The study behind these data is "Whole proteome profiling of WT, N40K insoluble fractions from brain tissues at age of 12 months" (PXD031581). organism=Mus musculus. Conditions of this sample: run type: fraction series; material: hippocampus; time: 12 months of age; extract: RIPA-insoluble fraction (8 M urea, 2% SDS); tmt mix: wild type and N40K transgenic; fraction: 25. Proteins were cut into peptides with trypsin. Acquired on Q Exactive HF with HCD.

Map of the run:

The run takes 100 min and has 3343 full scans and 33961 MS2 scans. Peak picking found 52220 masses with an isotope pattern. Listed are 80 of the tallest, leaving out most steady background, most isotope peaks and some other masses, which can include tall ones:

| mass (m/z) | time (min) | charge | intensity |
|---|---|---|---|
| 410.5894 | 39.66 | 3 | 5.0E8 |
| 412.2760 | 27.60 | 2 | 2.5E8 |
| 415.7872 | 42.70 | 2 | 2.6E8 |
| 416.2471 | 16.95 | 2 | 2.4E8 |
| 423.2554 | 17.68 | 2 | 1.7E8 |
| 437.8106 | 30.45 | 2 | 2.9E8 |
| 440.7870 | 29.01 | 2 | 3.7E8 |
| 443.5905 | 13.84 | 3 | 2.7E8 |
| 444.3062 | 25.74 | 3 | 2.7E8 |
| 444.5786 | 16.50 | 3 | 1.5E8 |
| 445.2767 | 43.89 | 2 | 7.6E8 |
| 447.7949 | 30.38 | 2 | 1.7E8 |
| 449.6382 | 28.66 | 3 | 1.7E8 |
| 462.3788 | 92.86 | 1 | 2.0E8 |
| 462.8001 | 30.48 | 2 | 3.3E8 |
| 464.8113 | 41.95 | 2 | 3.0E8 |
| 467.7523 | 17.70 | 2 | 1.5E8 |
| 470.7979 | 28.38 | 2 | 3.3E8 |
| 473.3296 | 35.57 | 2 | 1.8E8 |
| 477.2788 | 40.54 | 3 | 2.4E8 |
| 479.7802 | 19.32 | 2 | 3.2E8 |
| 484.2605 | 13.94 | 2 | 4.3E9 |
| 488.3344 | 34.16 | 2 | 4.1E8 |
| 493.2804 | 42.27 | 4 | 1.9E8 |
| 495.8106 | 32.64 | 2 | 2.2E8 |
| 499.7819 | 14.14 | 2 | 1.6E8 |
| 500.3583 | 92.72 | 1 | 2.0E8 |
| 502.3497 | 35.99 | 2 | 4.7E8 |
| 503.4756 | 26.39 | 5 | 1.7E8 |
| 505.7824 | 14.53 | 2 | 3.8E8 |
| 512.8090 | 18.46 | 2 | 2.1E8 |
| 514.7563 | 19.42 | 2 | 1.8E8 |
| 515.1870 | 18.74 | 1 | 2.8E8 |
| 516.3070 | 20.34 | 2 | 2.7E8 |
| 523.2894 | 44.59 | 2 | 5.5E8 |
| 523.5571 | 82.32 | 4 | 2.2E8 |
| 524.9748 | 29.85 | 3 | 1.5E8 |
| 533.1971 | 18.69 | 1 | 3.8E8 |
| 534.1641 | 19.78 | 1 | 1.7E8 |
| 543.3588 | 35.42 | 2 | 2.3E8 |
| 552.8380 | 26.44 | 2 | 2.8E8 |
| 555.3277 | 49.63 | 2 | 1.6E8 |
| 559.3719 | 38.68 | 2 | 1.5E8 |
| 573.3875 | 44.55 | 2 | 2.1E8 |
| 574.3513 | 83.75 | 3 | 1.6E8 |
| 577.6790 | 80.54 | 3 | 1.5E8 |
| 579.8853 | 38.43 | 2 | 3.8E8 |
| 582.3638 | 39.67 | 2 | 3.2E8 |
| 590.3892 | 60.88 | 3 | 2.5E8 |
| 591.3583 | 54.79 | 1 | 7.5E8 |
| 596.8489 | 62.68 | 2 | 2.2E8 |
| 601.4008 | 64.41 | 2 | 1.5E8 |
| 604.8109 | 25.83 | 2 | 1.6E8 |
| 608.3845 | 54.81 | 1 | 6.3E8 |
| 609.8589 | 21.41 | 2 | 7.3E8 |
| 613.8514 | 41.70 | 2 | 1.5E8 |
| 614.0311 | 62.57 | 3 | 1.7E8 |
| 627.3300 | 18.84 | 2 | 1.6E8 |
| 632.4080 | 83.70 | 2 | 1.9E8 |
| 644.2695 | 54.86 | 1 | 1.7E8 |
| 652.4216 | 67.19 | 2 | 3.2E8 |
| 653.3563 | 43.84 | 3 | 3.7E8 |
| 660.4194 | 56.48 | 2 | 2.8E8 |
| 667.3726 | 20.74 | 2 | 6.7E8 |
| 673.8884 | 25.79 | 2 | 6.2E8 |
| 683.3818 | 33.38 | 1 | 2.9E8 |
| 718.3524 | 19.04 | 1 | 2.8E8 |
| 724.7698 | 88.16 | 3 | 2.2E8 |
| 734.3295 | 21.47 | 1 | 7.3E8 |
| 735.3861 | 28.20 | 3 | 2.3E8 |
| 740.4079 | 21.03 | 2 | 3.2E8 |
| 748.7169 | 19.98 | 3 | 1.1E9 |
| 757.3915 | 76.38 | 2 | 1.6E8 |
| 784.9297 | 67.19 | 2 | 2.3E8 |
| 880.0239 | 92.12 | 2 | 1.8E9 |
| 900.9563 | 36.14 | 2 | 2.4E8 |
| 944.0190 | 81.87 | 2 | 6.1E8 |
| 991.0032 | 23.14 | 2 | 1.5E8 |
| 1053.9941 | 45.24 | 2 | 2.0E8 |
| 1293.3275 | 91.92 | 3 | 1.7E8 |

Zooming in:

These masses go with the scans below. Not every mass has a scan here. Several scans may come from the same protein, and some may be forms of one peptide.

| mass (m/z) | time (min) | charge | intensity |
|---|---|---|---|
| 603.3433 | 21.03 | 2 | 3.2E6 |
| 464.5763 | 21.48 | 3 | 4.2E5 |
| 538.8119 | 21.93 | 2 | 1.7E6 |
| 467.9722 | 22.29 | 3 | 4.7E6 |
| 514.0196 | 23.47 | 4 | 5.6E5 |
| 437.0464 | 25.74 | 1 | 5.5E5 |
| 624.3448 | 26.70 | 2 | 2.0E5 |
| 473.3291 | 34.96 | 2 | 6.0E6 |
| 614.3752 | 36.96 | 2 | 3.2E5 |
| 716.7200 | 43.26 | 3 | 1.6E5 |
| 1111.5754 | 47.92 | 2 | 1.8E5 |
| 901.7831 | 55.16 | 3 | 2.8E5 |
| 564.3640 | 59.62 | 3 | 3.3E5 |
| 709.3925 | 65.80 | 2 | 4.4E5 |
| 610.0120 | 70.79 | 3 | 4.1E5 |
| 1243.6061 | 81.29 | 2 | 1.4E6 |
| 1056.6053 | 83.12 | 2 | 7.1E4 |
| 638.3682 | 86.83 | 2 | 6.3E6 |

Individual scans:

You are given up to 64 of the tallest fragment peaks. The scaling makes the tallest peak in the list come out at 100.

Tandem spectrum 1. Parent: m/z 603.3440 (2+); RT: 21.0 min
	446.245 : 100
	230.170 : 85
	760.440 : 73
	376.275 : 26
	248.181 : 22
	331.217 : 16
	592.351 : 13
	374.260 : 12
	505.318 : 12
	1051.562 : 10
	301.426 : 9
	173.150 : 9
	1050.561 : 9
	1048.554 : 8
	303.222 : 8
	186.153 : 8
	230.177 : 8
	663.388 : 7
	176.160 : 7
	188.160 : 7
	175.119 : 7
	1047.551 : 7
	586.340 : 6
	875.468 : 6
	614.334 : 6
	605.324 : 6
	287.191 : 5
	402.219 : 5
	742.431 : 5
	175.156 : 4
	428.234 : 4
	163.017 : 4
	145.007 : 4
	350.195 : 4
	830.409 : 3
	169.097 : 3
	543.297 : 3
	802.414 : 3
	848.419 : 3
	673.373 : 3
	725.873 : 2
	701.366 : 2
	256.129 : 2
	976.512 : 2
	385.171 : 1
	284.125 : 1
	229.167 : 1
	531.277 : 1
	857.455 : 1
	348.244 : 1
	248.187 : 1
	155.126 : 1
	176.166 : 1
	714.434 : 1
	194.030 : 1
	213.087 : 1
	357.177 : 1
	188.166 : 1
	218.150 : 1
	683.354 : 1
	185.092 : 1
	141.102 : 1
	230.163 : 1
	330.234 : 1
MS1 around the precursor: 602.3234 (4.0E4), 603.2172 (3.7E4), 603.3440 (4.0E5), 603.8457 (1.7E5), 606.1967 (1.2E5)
Top hit: [+229.1629]-TDPASEK[+229.1629]
Assignment confidence: almost certain, 99%
Alternative assignments: nothing close
Protein: Rap1 GTPase-GDP dissociation stimulator 1 (Rap1gds1, E9Q912)
Ions assigned: 141.102 internal PA-CO, 169.097 internal PA, 185.092 internal DP-CO, 213.087 internal DP, 230.170 whole tag, 256.129 internal PAS, 284.125 internal DPA, 303.222 a1+, 331.217 b1+, 376.275 y1+, 385.171 internal PASE, 428.234 b2-H2O+, 446.245 b2+, 505.318 y2+, 543.297 b3+, 586.340 a4+, 592.351 y3+, 614.334 b4+, 663.388 y4+, 673.373 a5+, 683.354 b5-H2O+, 701.366 b5+, 742.431 y5-H2O+, 760.440 y5+, 802.414 a6+, 830.409 b6+, 857.455 y6-H2O+, 875.468 y6+

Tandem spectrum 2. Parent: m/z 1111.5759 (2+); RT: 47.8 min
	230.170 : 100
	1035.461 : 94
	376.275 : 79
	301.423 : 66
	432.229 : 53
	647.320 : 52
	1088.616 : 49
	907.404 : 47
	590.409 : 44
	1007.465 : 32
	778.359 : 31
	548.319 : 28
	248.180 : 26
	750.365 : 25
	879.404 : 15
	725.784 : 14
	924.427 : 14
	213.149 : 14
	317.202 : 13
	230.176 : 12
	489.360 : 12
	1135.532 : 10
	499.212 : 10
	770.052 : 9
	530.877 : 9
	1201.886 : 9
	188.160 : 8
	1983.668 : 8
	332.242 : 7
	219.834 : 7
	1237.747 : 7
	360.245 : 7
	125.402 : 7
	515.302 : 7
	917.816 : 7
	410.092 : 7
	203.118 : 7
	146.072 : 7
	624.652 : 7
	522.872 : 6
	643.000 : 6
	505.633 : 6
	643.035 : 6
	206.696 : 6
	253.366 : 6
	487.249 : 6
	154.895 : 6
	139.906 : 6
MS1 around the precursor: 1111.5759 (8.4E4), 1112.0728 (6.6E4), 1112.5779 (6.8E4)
Top hit: [+229.1629]-SDTNMEQVPATNDTIK[+229.1629]
Assignment confidence: almost certain, 99%
Alternative assignments: nothing close
Protein: Mitogen-activated protein kinase kinase kinase 7 (Map3k7, Q62073)
Ions assigned: 230.170 whole tag, 317.202 b1+, 376.275 y1+, 432.229 b2+, 489.360 y2+, 499.212 internal PATND, 590.409 y3+, 647.320 b4+, 750.365 a5+, 778.359 b5+, 879.404 a6+, 907.404 b6+, 1007.465 a7+, 1035.461 b7+, 1088.616 y8+

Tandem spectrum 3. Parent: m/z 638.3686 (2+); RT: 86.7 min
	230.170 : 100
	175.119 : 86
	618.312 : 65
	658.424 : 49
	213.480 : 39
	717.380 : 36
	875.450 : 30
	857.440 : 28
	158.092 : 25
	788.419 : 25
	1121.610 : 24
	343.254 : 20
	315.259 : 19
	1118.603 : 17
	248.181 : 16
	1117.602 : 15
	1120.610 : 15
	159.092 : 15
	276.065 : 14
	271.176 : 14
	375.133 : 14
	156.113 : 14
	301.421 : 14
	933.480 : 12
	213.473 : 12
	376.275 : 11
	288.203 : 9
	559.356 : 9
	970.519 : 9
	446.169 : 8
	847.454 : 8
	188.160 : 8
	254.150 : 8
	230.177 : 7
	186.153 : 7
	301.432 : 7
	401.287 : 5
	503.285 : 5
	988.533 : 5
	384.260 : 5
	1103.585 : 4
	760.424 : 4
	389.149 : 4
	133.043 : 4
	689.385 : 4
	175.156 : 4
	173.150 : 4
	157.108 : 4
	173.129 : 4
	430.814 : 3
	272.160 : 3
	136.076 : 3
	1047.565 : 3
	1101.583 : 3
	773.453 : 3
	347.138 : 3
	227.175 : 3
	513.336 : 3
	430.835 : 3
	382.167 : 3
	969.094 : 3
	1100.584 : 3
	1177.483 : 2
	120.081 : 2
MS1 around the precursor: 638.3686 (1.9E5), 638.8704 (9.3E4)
Top hit: [+229.1629]-LC[+57.0215]DVASLLR
Assignment confidence: almost certain, 99%
Alternative assignments: nothing close
Protein: ELAV-like protein (Elavl2, B1AXZ5)
Ions assigned: 133.043 imm(C(cam)), 157.108 y1-H2O+, 158.092 y1-NH3+, 175.119 y1+, 227.175 internal LL, 230.170 whole tag, 254.150 internal ASL-H2O, 271.176 y2-NH3+, 272.160 internal ASL, 276.065 internal C[+57.0215]D, 288.203 y2+, 315.259 a1+, 343.254 b1+, 375.133 internal C[+57.0215]DV, 384.260 y3-NH3+, 401.287 y3+, 446.169 internal C[+57.0215]DVA, 503.285 b2+, 559.356 y5+, 618.312 b3+, 658.424 y6+, 689.385 a4+, 717.380 b4+, 760.424 a5+, 773.453 y7+, 788.419 b5+, 847.454 a6+, 857.440 b6-H2O+, 875.450 b6+, 933.480 y8+, 970.519 b7-H2O+, 988.533 b7+

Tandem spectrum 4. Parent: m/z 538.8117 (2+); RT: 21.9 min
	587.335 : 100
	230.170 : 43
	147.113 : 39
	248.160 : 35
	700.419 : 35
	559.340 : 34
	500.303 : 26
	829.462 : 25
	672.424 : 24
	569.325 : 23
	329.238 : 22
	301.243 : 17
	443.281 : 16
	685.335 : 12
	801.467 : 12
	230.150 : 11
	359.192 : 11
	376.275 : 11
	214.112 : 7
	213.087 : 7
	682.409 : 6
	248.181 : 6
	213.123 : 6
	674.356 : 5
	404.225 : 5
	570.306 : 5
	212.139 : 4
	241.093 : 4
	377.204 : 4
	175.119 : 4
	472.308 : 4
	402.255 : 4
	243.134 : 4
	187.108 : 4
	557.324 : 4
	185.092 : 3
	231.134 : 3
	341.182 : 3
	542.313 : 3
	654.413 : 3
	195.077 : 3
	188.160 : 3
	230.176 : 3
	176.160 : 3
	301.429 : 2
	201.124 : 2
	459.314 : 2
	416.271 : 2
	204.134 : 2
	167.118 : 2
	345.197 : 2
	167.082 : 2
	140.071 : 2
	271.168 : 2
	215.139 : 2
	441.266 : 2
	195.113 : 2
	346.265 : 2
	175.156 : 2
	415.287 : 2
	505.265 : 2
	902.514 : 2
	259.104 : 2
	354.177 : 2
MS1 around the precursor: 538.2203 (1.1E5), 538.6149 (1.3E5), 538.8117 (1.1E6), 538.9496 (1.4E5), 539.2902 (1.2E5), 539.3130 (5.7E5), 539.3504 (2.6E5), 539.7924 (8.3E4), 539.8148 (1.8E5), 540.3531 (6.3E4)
Top hit: [+229.1629]-M[+15.9949]LPAIMR
Assignment confidence: more likely than not, 70%
Alternative assignments: nothing close
Protein: Nedd4 family interacting protein 1 (Ndfip1, A0A494BAA4), if the peptide is right
Ions assigned: 175.119 y1+, 230.170 whole tag, 377.204 b1+, 559.340 a3+, 569.325 b3-H2O+, 570.306 y5-NH3+, 587.335 b3+, 700.419 y6+, 902.514 b6+

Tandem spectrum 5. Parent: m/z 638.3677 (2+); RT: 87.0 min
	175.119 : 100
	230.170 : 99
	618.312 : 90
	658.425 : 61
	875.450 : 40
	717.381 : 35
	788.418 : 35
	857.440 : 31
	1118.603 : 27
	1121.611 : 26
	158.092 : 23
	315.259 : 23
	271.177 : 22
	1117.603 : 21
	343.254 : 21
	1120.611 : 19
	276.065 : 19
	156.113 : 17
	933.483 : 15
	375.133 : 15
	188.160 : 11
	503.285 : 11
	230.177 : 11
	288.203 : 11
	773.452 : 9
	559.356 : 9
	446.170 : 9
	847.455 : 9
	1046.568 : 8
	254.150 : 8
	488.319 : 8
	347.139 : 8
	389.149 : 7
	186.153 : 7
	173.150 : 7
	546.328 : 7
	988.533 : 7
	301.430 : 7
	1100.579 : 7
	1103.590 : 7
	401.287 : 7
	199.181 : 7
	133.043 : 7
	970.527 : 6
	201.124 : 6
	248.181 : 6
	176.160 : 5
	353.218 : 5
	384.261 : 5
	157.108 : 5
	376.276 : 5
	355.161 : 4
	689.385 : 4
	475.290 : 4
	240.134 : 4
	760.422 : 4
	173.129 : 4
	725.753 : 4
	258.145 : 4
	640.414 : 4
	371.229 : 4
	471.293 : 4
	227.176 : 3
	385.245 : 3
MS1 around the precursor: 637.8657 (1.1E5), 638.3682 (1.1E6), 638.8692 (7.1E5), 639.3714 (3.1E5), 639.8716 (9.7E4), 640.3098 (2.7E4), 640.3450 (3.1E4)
The same precursor as scan 3 and at about the same time. Shared peaks include that scan's b7+, y1+, y2+, y3+, y5+, y6+, y7+ and y8+.
Top hit: [+229.1629]-LC[+57.0215]DVASLLR
Assignment confidence: almost certain, 99%
Alternative assignments: nothing close
Protein: ELAV-like protein (Elavl2, B1AXZ5)
Ions assigned: 133.043 imm(C(cam)), 157.108 y1-H2O+, 158.092 y1-NH3+, 173.129 internal SL-CO, 175.119 y1+, 199.181 internal LL-CO, 201.124 internal SL, 227.176 internal LL, 230.170 whole tag, 240.134 internal VAS-H2O, 258.145 internal VAS, 271.177 y2-NH3+, 276.065 internal C[+57.0215]D, 288.203 y2+, 315.259 a1+, 343.254 b1+, 371.229 internal VASL, 375.133 internal C[+57.0215]DV, 384.261 y3-NH3+, 385.245 internal ASLL, 401.287 y3+, 446.170 internal C[+57.0215]DVA, 471.293 y4-NH3+, 475.290 a2+, 488.319 y4+, 503.285 b2+, 559.356 y5+, 618.312 b3+, 640.414 y6-H2O+, 658.425 y6+, 689.385 a4+, 717.381 b4+, 760.422 a5+, 773.452 y7+, 788.418 b5+, 847.455 a6+, 857.440 b6-H2O+, 875.450 b6+, 933.483 y8+, 970.527 b7-H2O+, 988.533 b7+

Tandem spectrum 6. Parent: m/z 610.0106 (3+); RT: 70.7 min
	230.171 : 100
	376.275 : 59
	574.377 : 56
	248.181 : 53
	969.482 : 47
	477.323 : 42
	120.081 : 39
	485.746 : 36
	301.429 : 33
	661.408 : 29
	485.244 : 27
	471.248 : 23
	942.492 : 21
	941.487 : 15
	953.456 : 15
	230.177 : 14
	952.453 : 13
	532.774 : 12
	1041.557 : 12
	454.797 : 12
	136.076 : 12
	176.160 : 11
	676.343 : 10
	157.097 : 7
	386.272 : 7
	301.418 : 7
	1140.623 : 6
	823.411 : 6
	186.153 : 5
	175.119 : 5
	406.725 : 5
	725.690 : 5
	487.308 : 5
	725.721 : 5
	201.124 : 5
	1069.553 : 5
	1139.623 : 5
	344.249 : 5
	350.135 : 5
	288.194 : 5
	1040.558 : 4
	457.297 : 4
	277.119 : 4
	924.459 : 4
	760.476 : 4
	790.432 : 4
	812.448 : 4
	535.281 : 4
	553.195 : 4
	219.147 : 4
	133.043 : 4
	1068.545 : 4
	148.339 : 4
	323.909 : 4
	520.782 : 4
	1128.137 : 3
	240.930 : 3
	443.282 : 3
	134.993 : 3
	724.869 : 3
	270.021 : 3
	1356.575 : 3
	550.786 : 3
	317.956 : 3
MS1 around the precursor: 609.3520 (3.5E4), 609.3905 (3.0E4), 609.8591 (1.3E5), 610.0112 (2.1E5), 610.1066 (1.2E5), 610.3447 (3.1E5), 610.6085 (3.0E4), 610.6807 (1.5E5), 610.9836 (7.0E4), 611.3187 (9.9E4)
Top hit: [+229.1629]-RFC[+57.0215]FEVVSPTK[+229.1629]
Assignment confidence: almost certain, 99%
Alternative assignments: nothing close
Protein: Arf-GAP with coiled-coil, ANK repeat and PH domain-containing protein 2 (Acap2, Q6ZQK5)
Ions assigned: 120.081 imm(F), 133.043 imm(C(cam)), 230.171 whole tag, 376.275 y1+, 386.272 b1+, 477.323 y2+, 485.244 b5++, 574.377 y3+, 661.408 y4+, 760.476 y5+, 823.411 b4-NH3+, 941.487 a5+, 952.453 b5-NH3+, 953.456 b5-NH3+ M+1, 969.482 b5+, 1040.558 a6+, 1068.545 b6+, 1069.553 b6+ M+1

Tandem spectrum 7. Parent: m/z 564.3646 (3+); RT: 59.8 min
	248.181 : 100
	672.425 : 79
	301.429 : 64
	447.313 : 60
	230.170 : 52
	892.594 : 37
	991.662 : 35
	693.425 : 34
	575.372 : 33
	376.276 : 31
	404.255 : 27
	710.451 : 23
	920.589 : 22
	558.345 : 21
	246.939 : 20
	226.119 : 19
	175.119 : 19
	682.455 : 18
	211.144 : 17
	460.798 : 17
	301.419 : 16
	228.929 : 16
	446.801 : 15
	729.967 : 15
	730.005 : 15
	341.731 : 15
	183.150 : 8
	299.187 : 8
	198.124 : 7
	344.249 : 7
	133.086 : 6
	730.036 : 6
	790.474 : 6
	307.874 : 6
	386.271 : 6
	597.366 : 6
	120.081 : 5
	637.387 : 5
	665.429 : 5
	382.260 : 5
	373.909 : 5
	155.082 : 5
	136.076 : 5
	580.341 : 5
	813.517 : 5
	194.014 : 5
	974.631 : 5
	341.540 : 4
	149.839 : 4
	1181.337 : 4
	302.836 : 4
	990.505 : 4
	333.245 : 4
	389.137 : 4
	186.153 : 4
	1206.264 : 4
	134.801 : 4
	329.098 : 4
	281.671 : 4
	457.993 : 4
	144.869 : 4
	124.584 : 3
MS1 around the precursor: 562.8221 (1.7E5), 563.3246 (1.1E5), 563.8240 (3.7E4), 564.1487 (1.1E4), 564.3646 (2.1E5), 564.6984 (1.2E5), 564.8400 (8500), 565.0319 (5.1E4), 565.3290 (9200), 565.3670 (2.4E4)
Top hit: [+229.1629]-RGPGLPLVPQAK[+229.1629]
Assignment confidence: almost certain, 99%
Alternative assignments: nothing close
Protein: AP-4 complex accessory subunit RUSC1 (Rusc1, Q8BG26)
Ions assigned: 230.170 whole tag, 299.187 b4++, 376.276 y1+, 386.271 b1+, 404.255 b6++, 447.313 y2+, 460.798 b7++, 558.345 y3-NH3+, 575.372 y3+, 580.341 b4-NH3+, 597.366 b4+, 672.425 y4+, 682.455 a5+, 693.425 b5-NH3+, 710.451 b5+, 790.474 b6-NH3+, 892.594 a7+, 920.589 b7+

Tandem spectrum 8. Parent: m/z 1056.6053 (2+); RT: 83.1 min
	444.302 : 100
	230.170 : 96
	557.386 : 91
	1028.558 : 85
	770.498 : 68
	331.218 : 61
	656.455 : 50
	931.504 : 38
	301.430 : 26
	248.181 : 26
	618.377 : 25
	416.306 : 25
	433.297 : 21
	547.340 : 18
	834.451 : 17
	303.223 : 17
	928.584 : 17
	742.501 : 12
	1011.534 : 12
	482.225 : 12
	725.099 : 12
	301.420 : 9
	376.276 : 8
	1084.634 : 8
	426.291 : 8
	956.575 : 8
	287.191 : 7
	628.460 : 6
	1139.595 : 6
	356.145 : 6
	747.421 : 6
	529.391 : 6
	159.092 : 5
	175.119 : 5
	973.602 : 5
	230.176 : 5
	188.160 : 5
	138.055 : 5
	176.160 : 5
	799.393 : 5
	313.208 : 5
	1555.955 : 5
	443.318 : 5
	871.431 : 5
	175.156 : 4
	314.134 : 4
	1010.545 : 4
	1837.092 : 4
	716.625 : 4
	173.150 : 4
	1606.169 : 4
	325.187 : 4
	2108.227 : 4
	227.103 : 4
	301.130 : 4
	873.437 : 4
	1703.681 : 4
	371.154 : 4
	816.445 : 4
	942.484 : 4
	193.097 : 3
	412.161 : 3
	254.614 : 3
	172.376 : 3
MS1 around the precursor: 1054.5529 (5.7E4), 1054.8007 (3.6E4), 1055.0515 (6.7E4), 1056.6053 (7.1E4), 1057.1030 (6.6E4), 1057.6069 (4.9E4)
Top hit: [+229.1629]-TIIVNWQPPSEANGK[+229.1629]
Assignment confidence: highly likely, 90%
Alternative assignments: nothing close
Protein: Neogenin (Neo1, P97798)
Ions assigned: 159.092 imm(W), 230.170 whole tag, 301.130 internal NW, 303.223 a1+, 314.134 internal PSE, 331.218 b1+, 376.276 y1+, 416.306 a2+, 426.291 b2-H2O+, 433.297 y2+, 444.302 b2+, 482.225 internal PPSEA, 529.391 a3+, 547.340 y3+, 557.386 b3+, 618.377 y4+, 628.460 a4+, 656.455 b4+, 742.501 a5+, 747.421 y5+, 770.498 b5+, 816.445 y6-H2O+, 834.451 y6+, 928.584 a6+, 931.504 y7+, 956.575 b6+, 1010.545 y8-H2O+, 1011.534 y8-NH3+, 1028.558 y8+, 1084.634 b7+, 1139.595 y9-NH3+

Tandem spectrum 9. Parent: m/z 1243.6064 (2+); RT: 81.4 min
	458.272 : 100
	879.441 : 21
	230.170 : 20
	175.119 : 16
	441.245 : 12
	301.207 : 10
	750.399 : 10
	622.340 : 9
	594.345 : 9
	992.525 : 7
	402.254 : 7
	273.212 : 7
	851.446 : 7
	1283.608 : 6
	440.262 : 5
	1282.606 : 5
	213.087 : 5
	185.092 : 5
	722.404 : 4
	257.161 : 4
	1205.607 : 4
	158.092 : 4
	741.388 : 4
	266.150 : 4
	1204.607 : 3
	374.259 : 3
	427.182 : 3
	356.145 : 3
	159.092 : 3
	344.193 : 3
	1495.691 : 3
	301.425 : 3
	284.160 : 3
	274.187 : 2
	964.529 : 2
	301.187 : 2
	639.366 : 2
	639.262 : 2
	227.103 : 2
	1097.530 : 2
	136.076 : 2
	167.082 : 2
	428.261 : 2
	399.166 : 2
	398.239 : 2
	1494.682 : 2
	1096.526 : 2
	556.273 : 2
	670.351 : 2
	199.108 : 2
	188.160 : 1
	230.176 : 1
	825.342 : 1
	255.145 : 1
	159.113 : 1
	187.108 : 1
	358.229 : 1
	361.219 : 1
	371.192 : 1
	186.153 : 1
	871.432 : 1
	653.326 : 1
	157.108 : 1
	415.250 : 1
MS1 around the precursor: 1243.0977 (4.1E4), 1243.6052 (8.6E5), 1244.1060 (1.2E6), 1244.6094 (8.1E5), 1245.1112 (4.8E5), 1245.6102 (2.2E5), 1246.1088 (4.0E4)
Top hit: [+229.1629]-ATGYQELPDWPEEAPDPSVR
Assignment confidence: almost certain, 99%
Alternative assignments: nothing close
Protein: AP-3 complex subunit beta-2 (Ap3b2, Q9JME5)
Ions assigned: 136.076 imm(Y), 157.108 y1-H2O+, 158.092 y1-NH3+, 159.092 imm(W), 159.113 internal SV-CO, 167.082 internal PS-H2O, 175.119 y1+, 185.092 internal PS, 187.108 internal SV, 199.108 internal PE-CO, 213.087 internal PD, 227.103 internal PE, 230.170 whole tag, 257.161 y2-NH3+, 266.150 internal PSV-H2O, 273.212 a1+, 274.187 y2+, 284.160 internal PSV, 301.207 b1+, 344.193 y3-NH3+, 356.145 internal PEE, 361.219 y3+, 371.192 internal QEL, 374.259 a2+, 399.166 internal PDW, 402.254 b2+, 427.182 internal PEEA, 440.262 y4-H2O+, 441.245 y4-NH3+, 458.272 y4+, 556.273 y5-NH3+, 594.345 a4+, 622.340 b4+, 639.262 internal PEEAPD, 653.326 y6-NH3+, 670.351 y6+, 722.404 a5+, 741.388 y7+, 750.399 b5+, 851.446 a6+, 879.441 b6+, 964.529 a7+, 992.525 b7+, 1096.526 y10+, 1097.530 y10+ M+1, 1204.607 b9+, 1205.607 b9+ M+1, 1282.606 y11+, 1283.608 y11+ M+1, 1494.682 y13+, 1495.691 y13+ M+1

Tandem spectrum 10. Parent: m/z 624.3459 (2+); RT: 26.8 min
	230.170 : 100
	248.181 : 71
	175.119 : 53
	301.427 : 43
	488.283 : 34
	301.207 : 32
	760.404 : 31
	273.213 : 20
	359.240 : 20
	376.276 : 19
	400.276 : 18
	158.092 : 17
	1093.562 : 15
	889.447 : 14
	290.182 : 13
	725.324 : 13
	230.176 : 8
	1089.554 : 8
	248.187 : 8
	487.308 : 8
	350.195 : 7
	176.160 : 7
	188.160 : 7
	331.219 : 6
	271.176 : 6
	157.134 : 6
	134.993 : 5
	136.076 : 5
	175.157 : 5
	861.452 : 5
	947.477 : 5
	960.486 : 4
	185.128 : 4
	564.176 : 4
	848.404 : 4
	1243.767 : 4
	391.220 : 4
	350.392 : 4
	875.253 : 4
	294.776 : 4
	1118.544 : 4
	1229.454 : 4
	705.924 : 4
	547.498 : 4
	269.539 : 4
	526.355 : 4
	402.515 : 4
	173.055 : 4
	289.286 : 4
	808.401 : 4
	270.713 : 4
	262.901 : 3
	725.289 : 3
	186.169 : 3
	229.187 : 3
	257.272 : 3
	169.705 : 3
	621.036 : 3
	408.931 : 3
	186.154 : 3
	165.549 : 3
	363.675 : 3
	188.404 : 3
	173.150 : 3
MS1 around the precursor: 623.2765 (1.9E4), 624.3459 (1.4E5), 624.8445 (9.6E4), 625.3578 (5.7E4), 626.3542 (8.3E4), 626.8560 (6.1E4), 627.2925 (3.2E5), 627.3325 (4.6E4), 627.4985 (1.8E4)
Top hit: [+229.1629]-AVSTGDEALR
Assignment confidence: almost certain, 99%
Alternative assignments: nothing close
Protein: BTB/POZ domain-containing protein 17 (Btbd17, Q9DB72)
Ions assigned: 158.092 y1-NH3+, 175.119 y1+, 230.170 whole tag, 271.176 y2-NH3+, 273.213 a1+, 301.207 b1+, 359.240 y3+, 400.276 b2+, 487.308 b3+, 488.283 y4+, 760.404 b6+, 848.404 y8+, 861.452 a7+, 889.447 b7+, 947.477 y9+, 960.486 b8+

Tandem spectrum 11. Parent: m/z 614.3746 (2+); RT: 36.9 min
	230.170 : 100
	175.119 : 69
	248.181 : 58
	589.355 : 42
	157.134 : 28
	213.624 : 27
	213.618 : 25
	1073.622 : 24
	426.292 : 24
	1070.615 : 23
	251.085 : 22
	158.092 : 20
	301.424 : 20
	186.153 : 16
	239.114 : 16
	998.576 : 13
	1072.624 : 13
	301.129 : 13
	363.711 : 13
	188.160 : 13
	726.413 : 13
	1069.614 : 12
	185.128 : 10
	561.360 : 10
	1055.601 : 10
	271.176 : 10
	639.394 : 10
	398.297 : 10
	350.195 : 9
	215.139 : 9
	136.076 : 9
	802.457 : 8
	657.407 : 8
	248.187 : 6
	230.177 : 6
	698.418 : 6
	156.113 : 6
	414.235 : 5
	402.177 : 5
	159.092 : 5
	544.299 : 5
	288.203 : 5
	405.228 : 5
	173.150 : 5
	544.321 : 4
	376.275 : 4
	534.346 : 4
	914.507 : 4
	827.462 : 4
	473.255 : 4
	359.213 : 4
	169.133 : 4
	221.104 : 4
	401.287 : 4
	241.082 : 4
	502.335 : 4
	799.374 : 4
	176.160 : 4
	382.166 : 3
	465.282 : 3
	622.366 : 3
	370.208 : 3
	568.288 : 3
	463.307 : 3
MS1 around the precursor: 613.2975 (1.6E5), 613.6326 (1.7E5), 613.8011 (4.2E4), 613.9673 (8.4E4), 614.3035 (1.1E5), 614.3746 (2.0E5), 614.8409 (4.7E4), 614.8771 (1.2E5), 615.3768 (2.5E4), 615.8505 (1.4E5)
Top hit: [+229.1629]-PVYHTLIR
Assignment confidence: almost certain, 99%
Alternative assignments: nothing close
Protein: BTB/POZ domain-containing protein 17 (Btbd17, Q9DB72)
Ions assigned: 136.076 imm(Y), 158.092 y1-NH3+, 175.119 y1+, 230.170 whole tag, 271.176 y2-NH3+, 288.203 y2+, 363.711 b4++, 398.297 a2+, 401.287 y3+, 402.177 internal YHT, 405.228 b5-H2O++, 414.235 b5++, 426.292 b2+, 465.282 internal HTLI, 502.335 y4+, 561.360 a3+, 589.355 b3+, 622.366 y5-NH3+, 639.394 y5+, 698.418 a4+, 726.413 b4+, 802.457 y6+, 827.462 b5+

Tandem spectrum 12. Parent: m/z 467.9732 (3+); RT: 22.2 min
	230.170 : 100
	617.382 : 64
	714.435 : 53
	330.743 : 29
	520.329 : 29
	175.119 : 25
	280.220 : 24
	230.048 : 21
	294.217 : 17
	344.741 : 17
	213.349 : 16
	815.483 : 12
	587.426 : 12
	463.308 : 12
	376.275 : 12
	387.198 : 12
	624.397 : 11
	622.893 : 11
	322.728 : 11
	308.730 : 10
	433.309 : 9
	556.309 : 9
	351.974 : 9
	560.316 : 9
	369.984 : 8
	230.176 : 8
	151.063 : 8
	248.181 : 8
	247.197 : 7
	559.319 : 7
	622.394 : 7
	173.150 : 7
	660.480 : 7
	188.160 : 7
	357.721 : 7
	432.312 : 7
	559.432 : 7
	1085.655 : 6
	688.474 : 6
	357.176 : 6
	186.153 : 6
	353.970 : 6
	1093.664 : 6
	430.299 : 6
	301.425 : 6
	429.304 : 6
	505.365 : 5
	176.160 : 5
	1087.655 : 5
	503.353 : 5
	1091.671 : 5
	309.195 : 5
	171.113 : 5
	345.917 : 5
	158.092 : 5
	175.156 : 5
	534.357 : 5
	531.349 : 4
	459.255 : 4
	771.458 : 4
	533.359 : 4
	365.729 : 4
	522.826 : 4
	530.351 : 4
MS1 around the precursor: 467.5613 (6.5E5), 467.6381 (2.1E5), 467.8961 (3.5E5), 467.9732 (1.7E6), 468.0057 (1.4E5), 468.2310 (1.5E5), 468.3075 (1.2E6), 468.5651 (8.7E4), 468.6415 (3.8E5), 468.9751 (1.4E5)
Top hit: [+229.1629]-K[+229.1629]TPPGSK[+229.1629]
Assignment confidence: almost certain, 99%
Alternative assignments: nothing close
Protein: AP-3 complex subunit beta-2 (Ap3b2, Q9JME5)
Ions assigned: 230.170 whole tag, 294.217 b1++, 309.195 y4++, 344.741 b2++, 357.721 y5++, 376.275 y1+, 463.308 y2+, 520.329 y3+, 559.432 a1+, 587.426 b1+, 617.382 y4+, 660.480 a2+, 688.474 b2+, 714.435 y5+, 815.483 y6+

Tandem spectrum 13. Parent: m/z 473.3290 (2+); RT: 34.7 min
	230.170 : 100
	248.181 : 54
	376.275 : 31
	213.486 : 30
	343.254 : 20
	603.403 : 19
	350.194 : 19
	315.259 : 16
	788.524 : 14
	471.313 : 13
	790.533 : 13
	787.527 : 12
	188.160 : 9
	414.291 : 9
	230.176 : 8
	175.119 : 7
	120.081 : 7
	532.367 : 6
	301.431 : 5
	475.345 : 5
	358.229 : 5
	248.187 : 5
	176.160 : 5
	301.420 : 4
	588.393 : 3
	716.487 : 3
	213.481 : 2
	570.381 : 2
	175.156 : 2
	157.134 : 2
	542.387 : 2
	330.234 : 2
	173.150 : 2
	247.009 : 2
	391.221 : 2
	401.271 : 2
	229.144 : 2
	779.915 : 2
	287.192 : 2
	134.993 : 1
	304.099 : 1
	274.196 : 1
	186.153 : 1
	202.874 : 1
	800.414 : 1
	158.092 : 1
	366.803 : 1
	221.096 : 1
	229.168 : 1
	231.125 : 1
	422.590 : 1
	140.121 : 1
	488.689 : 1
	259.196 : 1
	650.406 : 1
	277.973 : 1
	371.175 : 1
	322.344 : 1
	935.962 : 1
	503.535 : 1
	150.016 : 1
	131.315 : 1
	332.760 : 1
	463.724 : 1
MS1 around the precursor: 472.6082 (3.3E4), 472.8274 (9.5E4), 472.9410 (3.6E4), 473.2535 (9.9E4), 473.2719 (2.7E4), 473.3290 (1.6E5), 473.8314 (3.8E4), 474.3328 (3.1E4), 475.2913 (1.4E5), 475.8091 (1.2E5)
Top hit: no confident match

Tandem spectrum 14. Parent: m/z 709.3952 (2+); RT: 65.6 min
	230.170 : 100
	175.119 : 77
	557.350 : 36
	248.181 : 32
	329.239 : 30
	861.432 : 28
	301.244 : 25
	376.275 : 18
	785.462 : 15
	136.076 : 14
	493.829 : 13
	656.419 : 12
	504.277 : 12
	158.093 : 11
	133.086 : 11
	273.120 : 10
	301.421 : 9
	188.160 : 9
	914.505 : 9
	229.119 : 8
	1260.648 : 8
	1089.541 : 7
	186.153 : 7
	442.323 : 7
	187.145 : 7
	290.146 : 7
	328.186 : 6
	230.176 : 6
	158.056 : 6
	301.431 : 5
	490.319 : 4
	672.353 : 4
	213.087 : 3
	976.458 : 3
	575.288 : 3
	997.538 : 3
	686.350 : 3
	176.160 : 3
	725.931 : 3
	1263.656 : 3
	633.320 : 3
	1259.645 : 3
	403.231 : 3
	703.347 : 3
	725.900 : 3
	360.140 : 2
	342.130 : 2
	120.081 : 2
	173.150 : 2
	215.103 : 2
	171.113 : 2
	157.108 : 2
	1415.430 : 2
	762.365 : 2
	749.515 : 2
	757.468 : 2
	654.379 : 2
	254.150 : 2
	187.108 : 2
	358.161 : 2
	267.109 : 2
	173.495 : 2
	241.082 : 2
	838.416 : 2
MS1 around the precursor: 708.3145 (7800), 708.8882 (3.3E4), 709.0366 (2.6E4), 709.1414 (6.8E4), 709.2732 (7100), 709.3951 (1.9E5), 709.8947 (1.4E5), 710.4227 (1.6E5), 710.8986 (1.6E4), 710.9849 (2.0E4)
Top hit: [+229.1629]-VLDVEETIDR
Assignment confidence: almost certain, 99%
Alternative assignments: nothing close
Protein: Coiled-coil domain containing 85A (Ccdc85a, F6TRJ8)
Ions assigned: 157.108 y1-H2O+, 158.093 y1-NH3+, 175.119 y1+, 187.108 internal DV-CO, 215.103 internal DV, 229.119 internal LD, 230.170 whole tag, 273.120 y2-NH3+, 290.146 y2+, 301.244 a1+, 328.186 internal LDV, 329.239 b1+, 342.130 internal EET-H2O, 358.161 internal VEE, 360.140 internal EET, 403.231 y3+, 442.323 b2+, 504.277 y4+, 557.350 b3+, 633.320 y5+, 656.419 b4+, 757.468 a5+, 762.365 y6+, 785.462 b5+, 861.432 y7+, 914.505 b6+, 976.458 y8+, 997.538 b7-H2O+, 1089.541 y9+

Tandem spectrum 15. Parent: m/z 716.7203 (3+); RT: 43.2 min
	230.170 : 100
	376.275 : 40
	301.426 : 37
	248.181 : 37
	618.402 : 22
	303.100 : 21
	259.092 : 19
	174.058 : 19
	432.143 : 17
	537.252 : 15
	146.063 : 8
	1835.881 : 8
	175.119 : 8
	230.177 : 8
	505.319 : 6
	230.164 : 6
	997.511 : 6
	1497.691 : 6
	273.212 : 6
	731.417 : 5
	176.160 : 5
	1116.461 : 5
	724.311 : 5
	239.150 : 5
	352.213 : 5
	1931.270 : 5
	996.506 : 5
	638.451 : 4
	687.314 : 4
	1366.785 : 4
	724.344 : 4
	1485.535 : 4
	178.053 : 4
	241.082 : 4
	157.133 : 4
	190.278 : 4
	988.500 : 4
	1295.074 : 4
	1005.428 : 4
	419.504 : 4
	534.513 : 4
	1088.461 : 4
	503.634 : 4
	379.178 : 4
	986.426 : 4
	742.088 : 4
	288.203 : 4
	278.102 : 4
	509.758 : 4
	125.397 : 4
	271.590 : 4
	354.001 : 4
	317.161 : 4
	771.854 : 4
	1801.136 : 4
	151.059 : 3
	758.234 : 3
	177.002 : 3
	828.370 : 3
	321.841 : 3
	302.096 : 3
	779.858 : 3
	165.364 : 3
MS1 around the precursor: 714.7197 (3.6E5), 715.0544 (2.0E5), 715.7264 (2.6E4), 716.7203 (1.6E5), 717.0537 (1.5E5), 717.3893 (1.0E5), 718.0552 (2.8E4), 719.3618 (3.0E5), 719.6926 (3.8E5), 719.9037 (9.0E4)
Top hit: [+42.0106]-MEEVRGENEGK[+229.1629]LEK[+229.1629]
Assignment confidence: almost certain, 99%
Alternative assignments: nothing close
Protein: Transcription elongation factor A protein-like 3 (Tceal3, Q8R0A5)
Ions assigned: 146.063 a1+, 174.058 b1+, 230.170 whole tag, 303.100 b2+, 376.275 y1+, 432.143 b3+, 505.319 y2+, 618.402 y3+, 687.314 b5+, 731.417 y9++, 1088.461 a9+, 1116.461 b9+

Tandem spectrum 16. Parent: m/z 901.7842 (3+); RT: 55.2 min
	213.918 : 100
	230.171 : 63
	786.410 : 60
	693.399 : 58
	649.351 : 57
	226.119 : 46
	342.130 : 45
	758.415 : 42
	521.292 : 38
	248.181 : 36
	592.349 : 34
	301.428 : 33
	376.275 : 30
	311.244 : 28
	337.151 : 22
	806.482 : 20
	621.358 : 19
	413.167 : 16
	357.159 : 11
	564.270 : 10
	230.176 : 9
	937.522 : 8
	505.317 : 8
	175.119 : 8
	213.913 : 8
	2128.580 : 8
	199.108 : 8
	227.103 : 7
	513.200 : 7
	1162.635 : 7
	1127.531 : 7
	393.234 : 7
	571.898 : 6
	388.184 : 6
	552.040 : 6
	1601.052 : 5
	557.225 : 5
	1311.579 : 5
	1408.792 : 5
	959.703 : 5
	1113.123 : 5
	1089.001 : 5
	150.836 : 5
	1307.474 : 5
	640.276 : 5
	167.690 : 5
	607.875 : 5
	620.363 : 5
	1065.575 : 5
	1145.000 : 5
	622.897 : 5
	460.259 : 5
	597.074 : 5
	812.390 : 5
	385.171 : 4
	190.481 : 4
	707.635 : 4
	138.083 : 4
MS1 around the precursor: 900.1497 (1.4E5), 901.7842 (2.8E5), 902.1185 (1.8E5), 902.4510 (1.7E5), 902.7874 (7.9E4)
Top hit: [+229.1629]-YQQHPEDAVDEPQMLTSEK[+229.1629]
Assignment confidence: almost certain, 99%
Alternative assignments: nothing close
Protein: DNA (cytosine-5)-methyltransferase 1 (Dnmt1, P13864)
Ions assigned: 230.171 whole tag, 342.130 internal PED, 357.159 internal PQM, 376.275 y1+, 393.234 b1+, 413.167 internal PEDA, 460.259 y6-H2O++, 505.317 y2+, 521.292 b2+, 564.270 b7++, 592.349 y3+, 621.358 a3+, 649.351 b3+, 693.399 y4+, 758.415 a4+, 786.410 b4+, 806.482 y5+, 937.522 y6+, 1065.575 y7+, 1127.531 b7+, 1162.635 y8+

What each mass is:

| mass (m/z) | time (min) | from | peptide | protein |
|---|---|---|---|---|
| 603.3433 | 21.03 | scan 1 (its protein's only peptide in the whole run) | [+229.1629]-TDPASEK[+229.1629] | Rap1gds1 (rests on one peptide) |
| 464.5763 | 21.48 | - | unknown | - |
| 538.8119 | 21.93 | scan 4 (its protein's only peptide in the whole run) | [+229.1629]-M[+15.9949]LPAIMR (uncertain) | Ndfip1, if the peptide is right (rests on one peptide) |
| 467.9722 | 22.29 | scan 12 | [+229.1629]-K[+229.1629]TPPGSK[+229.1629] | Ap3b2 |
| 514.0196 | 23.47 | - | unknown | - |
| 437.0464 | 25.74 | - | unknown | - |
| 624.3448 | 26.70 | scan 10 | [+229.1629]-AVSTGDEALR | Btbd17 |
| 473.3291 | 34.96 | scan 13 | unknown | - |
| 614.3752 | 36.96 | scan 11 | [+229.1629]-PVYHTLIR | Btbd17 |
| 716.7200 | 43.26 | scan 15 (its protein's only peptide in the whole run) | [+42.0106]-MEEVRGENEGK[+229.1629]LEK[+229.1629] | Tceal3 (rests on one peptide) |
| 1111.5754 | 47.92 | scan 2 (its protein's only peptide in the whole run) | [+229.1629]-SDTNMEQVPATNDTIK[+229.1629] | Map3k7 (rests on one peptide) |
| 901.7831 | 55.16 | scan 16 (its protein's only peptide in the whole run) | [+229.1629]-YQQHPEDAVDEPQMLTSEK[+229.1629] | Dnmt1 (rests on one peptide) |
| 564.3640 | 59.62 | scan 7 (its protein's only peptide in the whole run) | [+229.1629]-RGPGLPLVPQAK[+229.1629] | Rusc1 (rests on one peptide) |
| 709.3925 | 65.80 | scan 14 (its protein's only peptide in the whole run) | [+229.1629]-VLDVEETIDR | Ccdc85a (rests on one peptide) |
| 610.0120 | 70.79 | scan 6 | [+229.1629]-RFC[+57.0215]FEVVSPTK[+229.1629] | Acap2 |
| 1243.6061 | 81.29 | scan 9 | [+229.1629]-ATGYQELPDWPEEAPDPSVR | Ap3b2 |
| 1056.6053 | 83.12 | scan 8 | [+229.1629]-TIIVNWQPPSEANGK[+229.1629] | Neo1 |
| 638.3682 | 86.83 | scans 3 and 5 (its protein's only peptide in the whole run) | [+229.1629]-LC[+57.0215]DVASLLR | Elavl2 (rests on one peptide) |

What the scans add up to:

- Scans 9 and 12: 2 peptides of AP-3 complex subunit beta-2 (Ap3b2, Q9JME5). These scans cover residues 635-654 and 792-798 of its 1082 residues.
- Scans 10 and 11: 2 peptides of BTB/POZ domain-containing protein 17 (Btbd17, Q9DB72). These scans cover residues 176-185 and 468-475 of its 478 residues.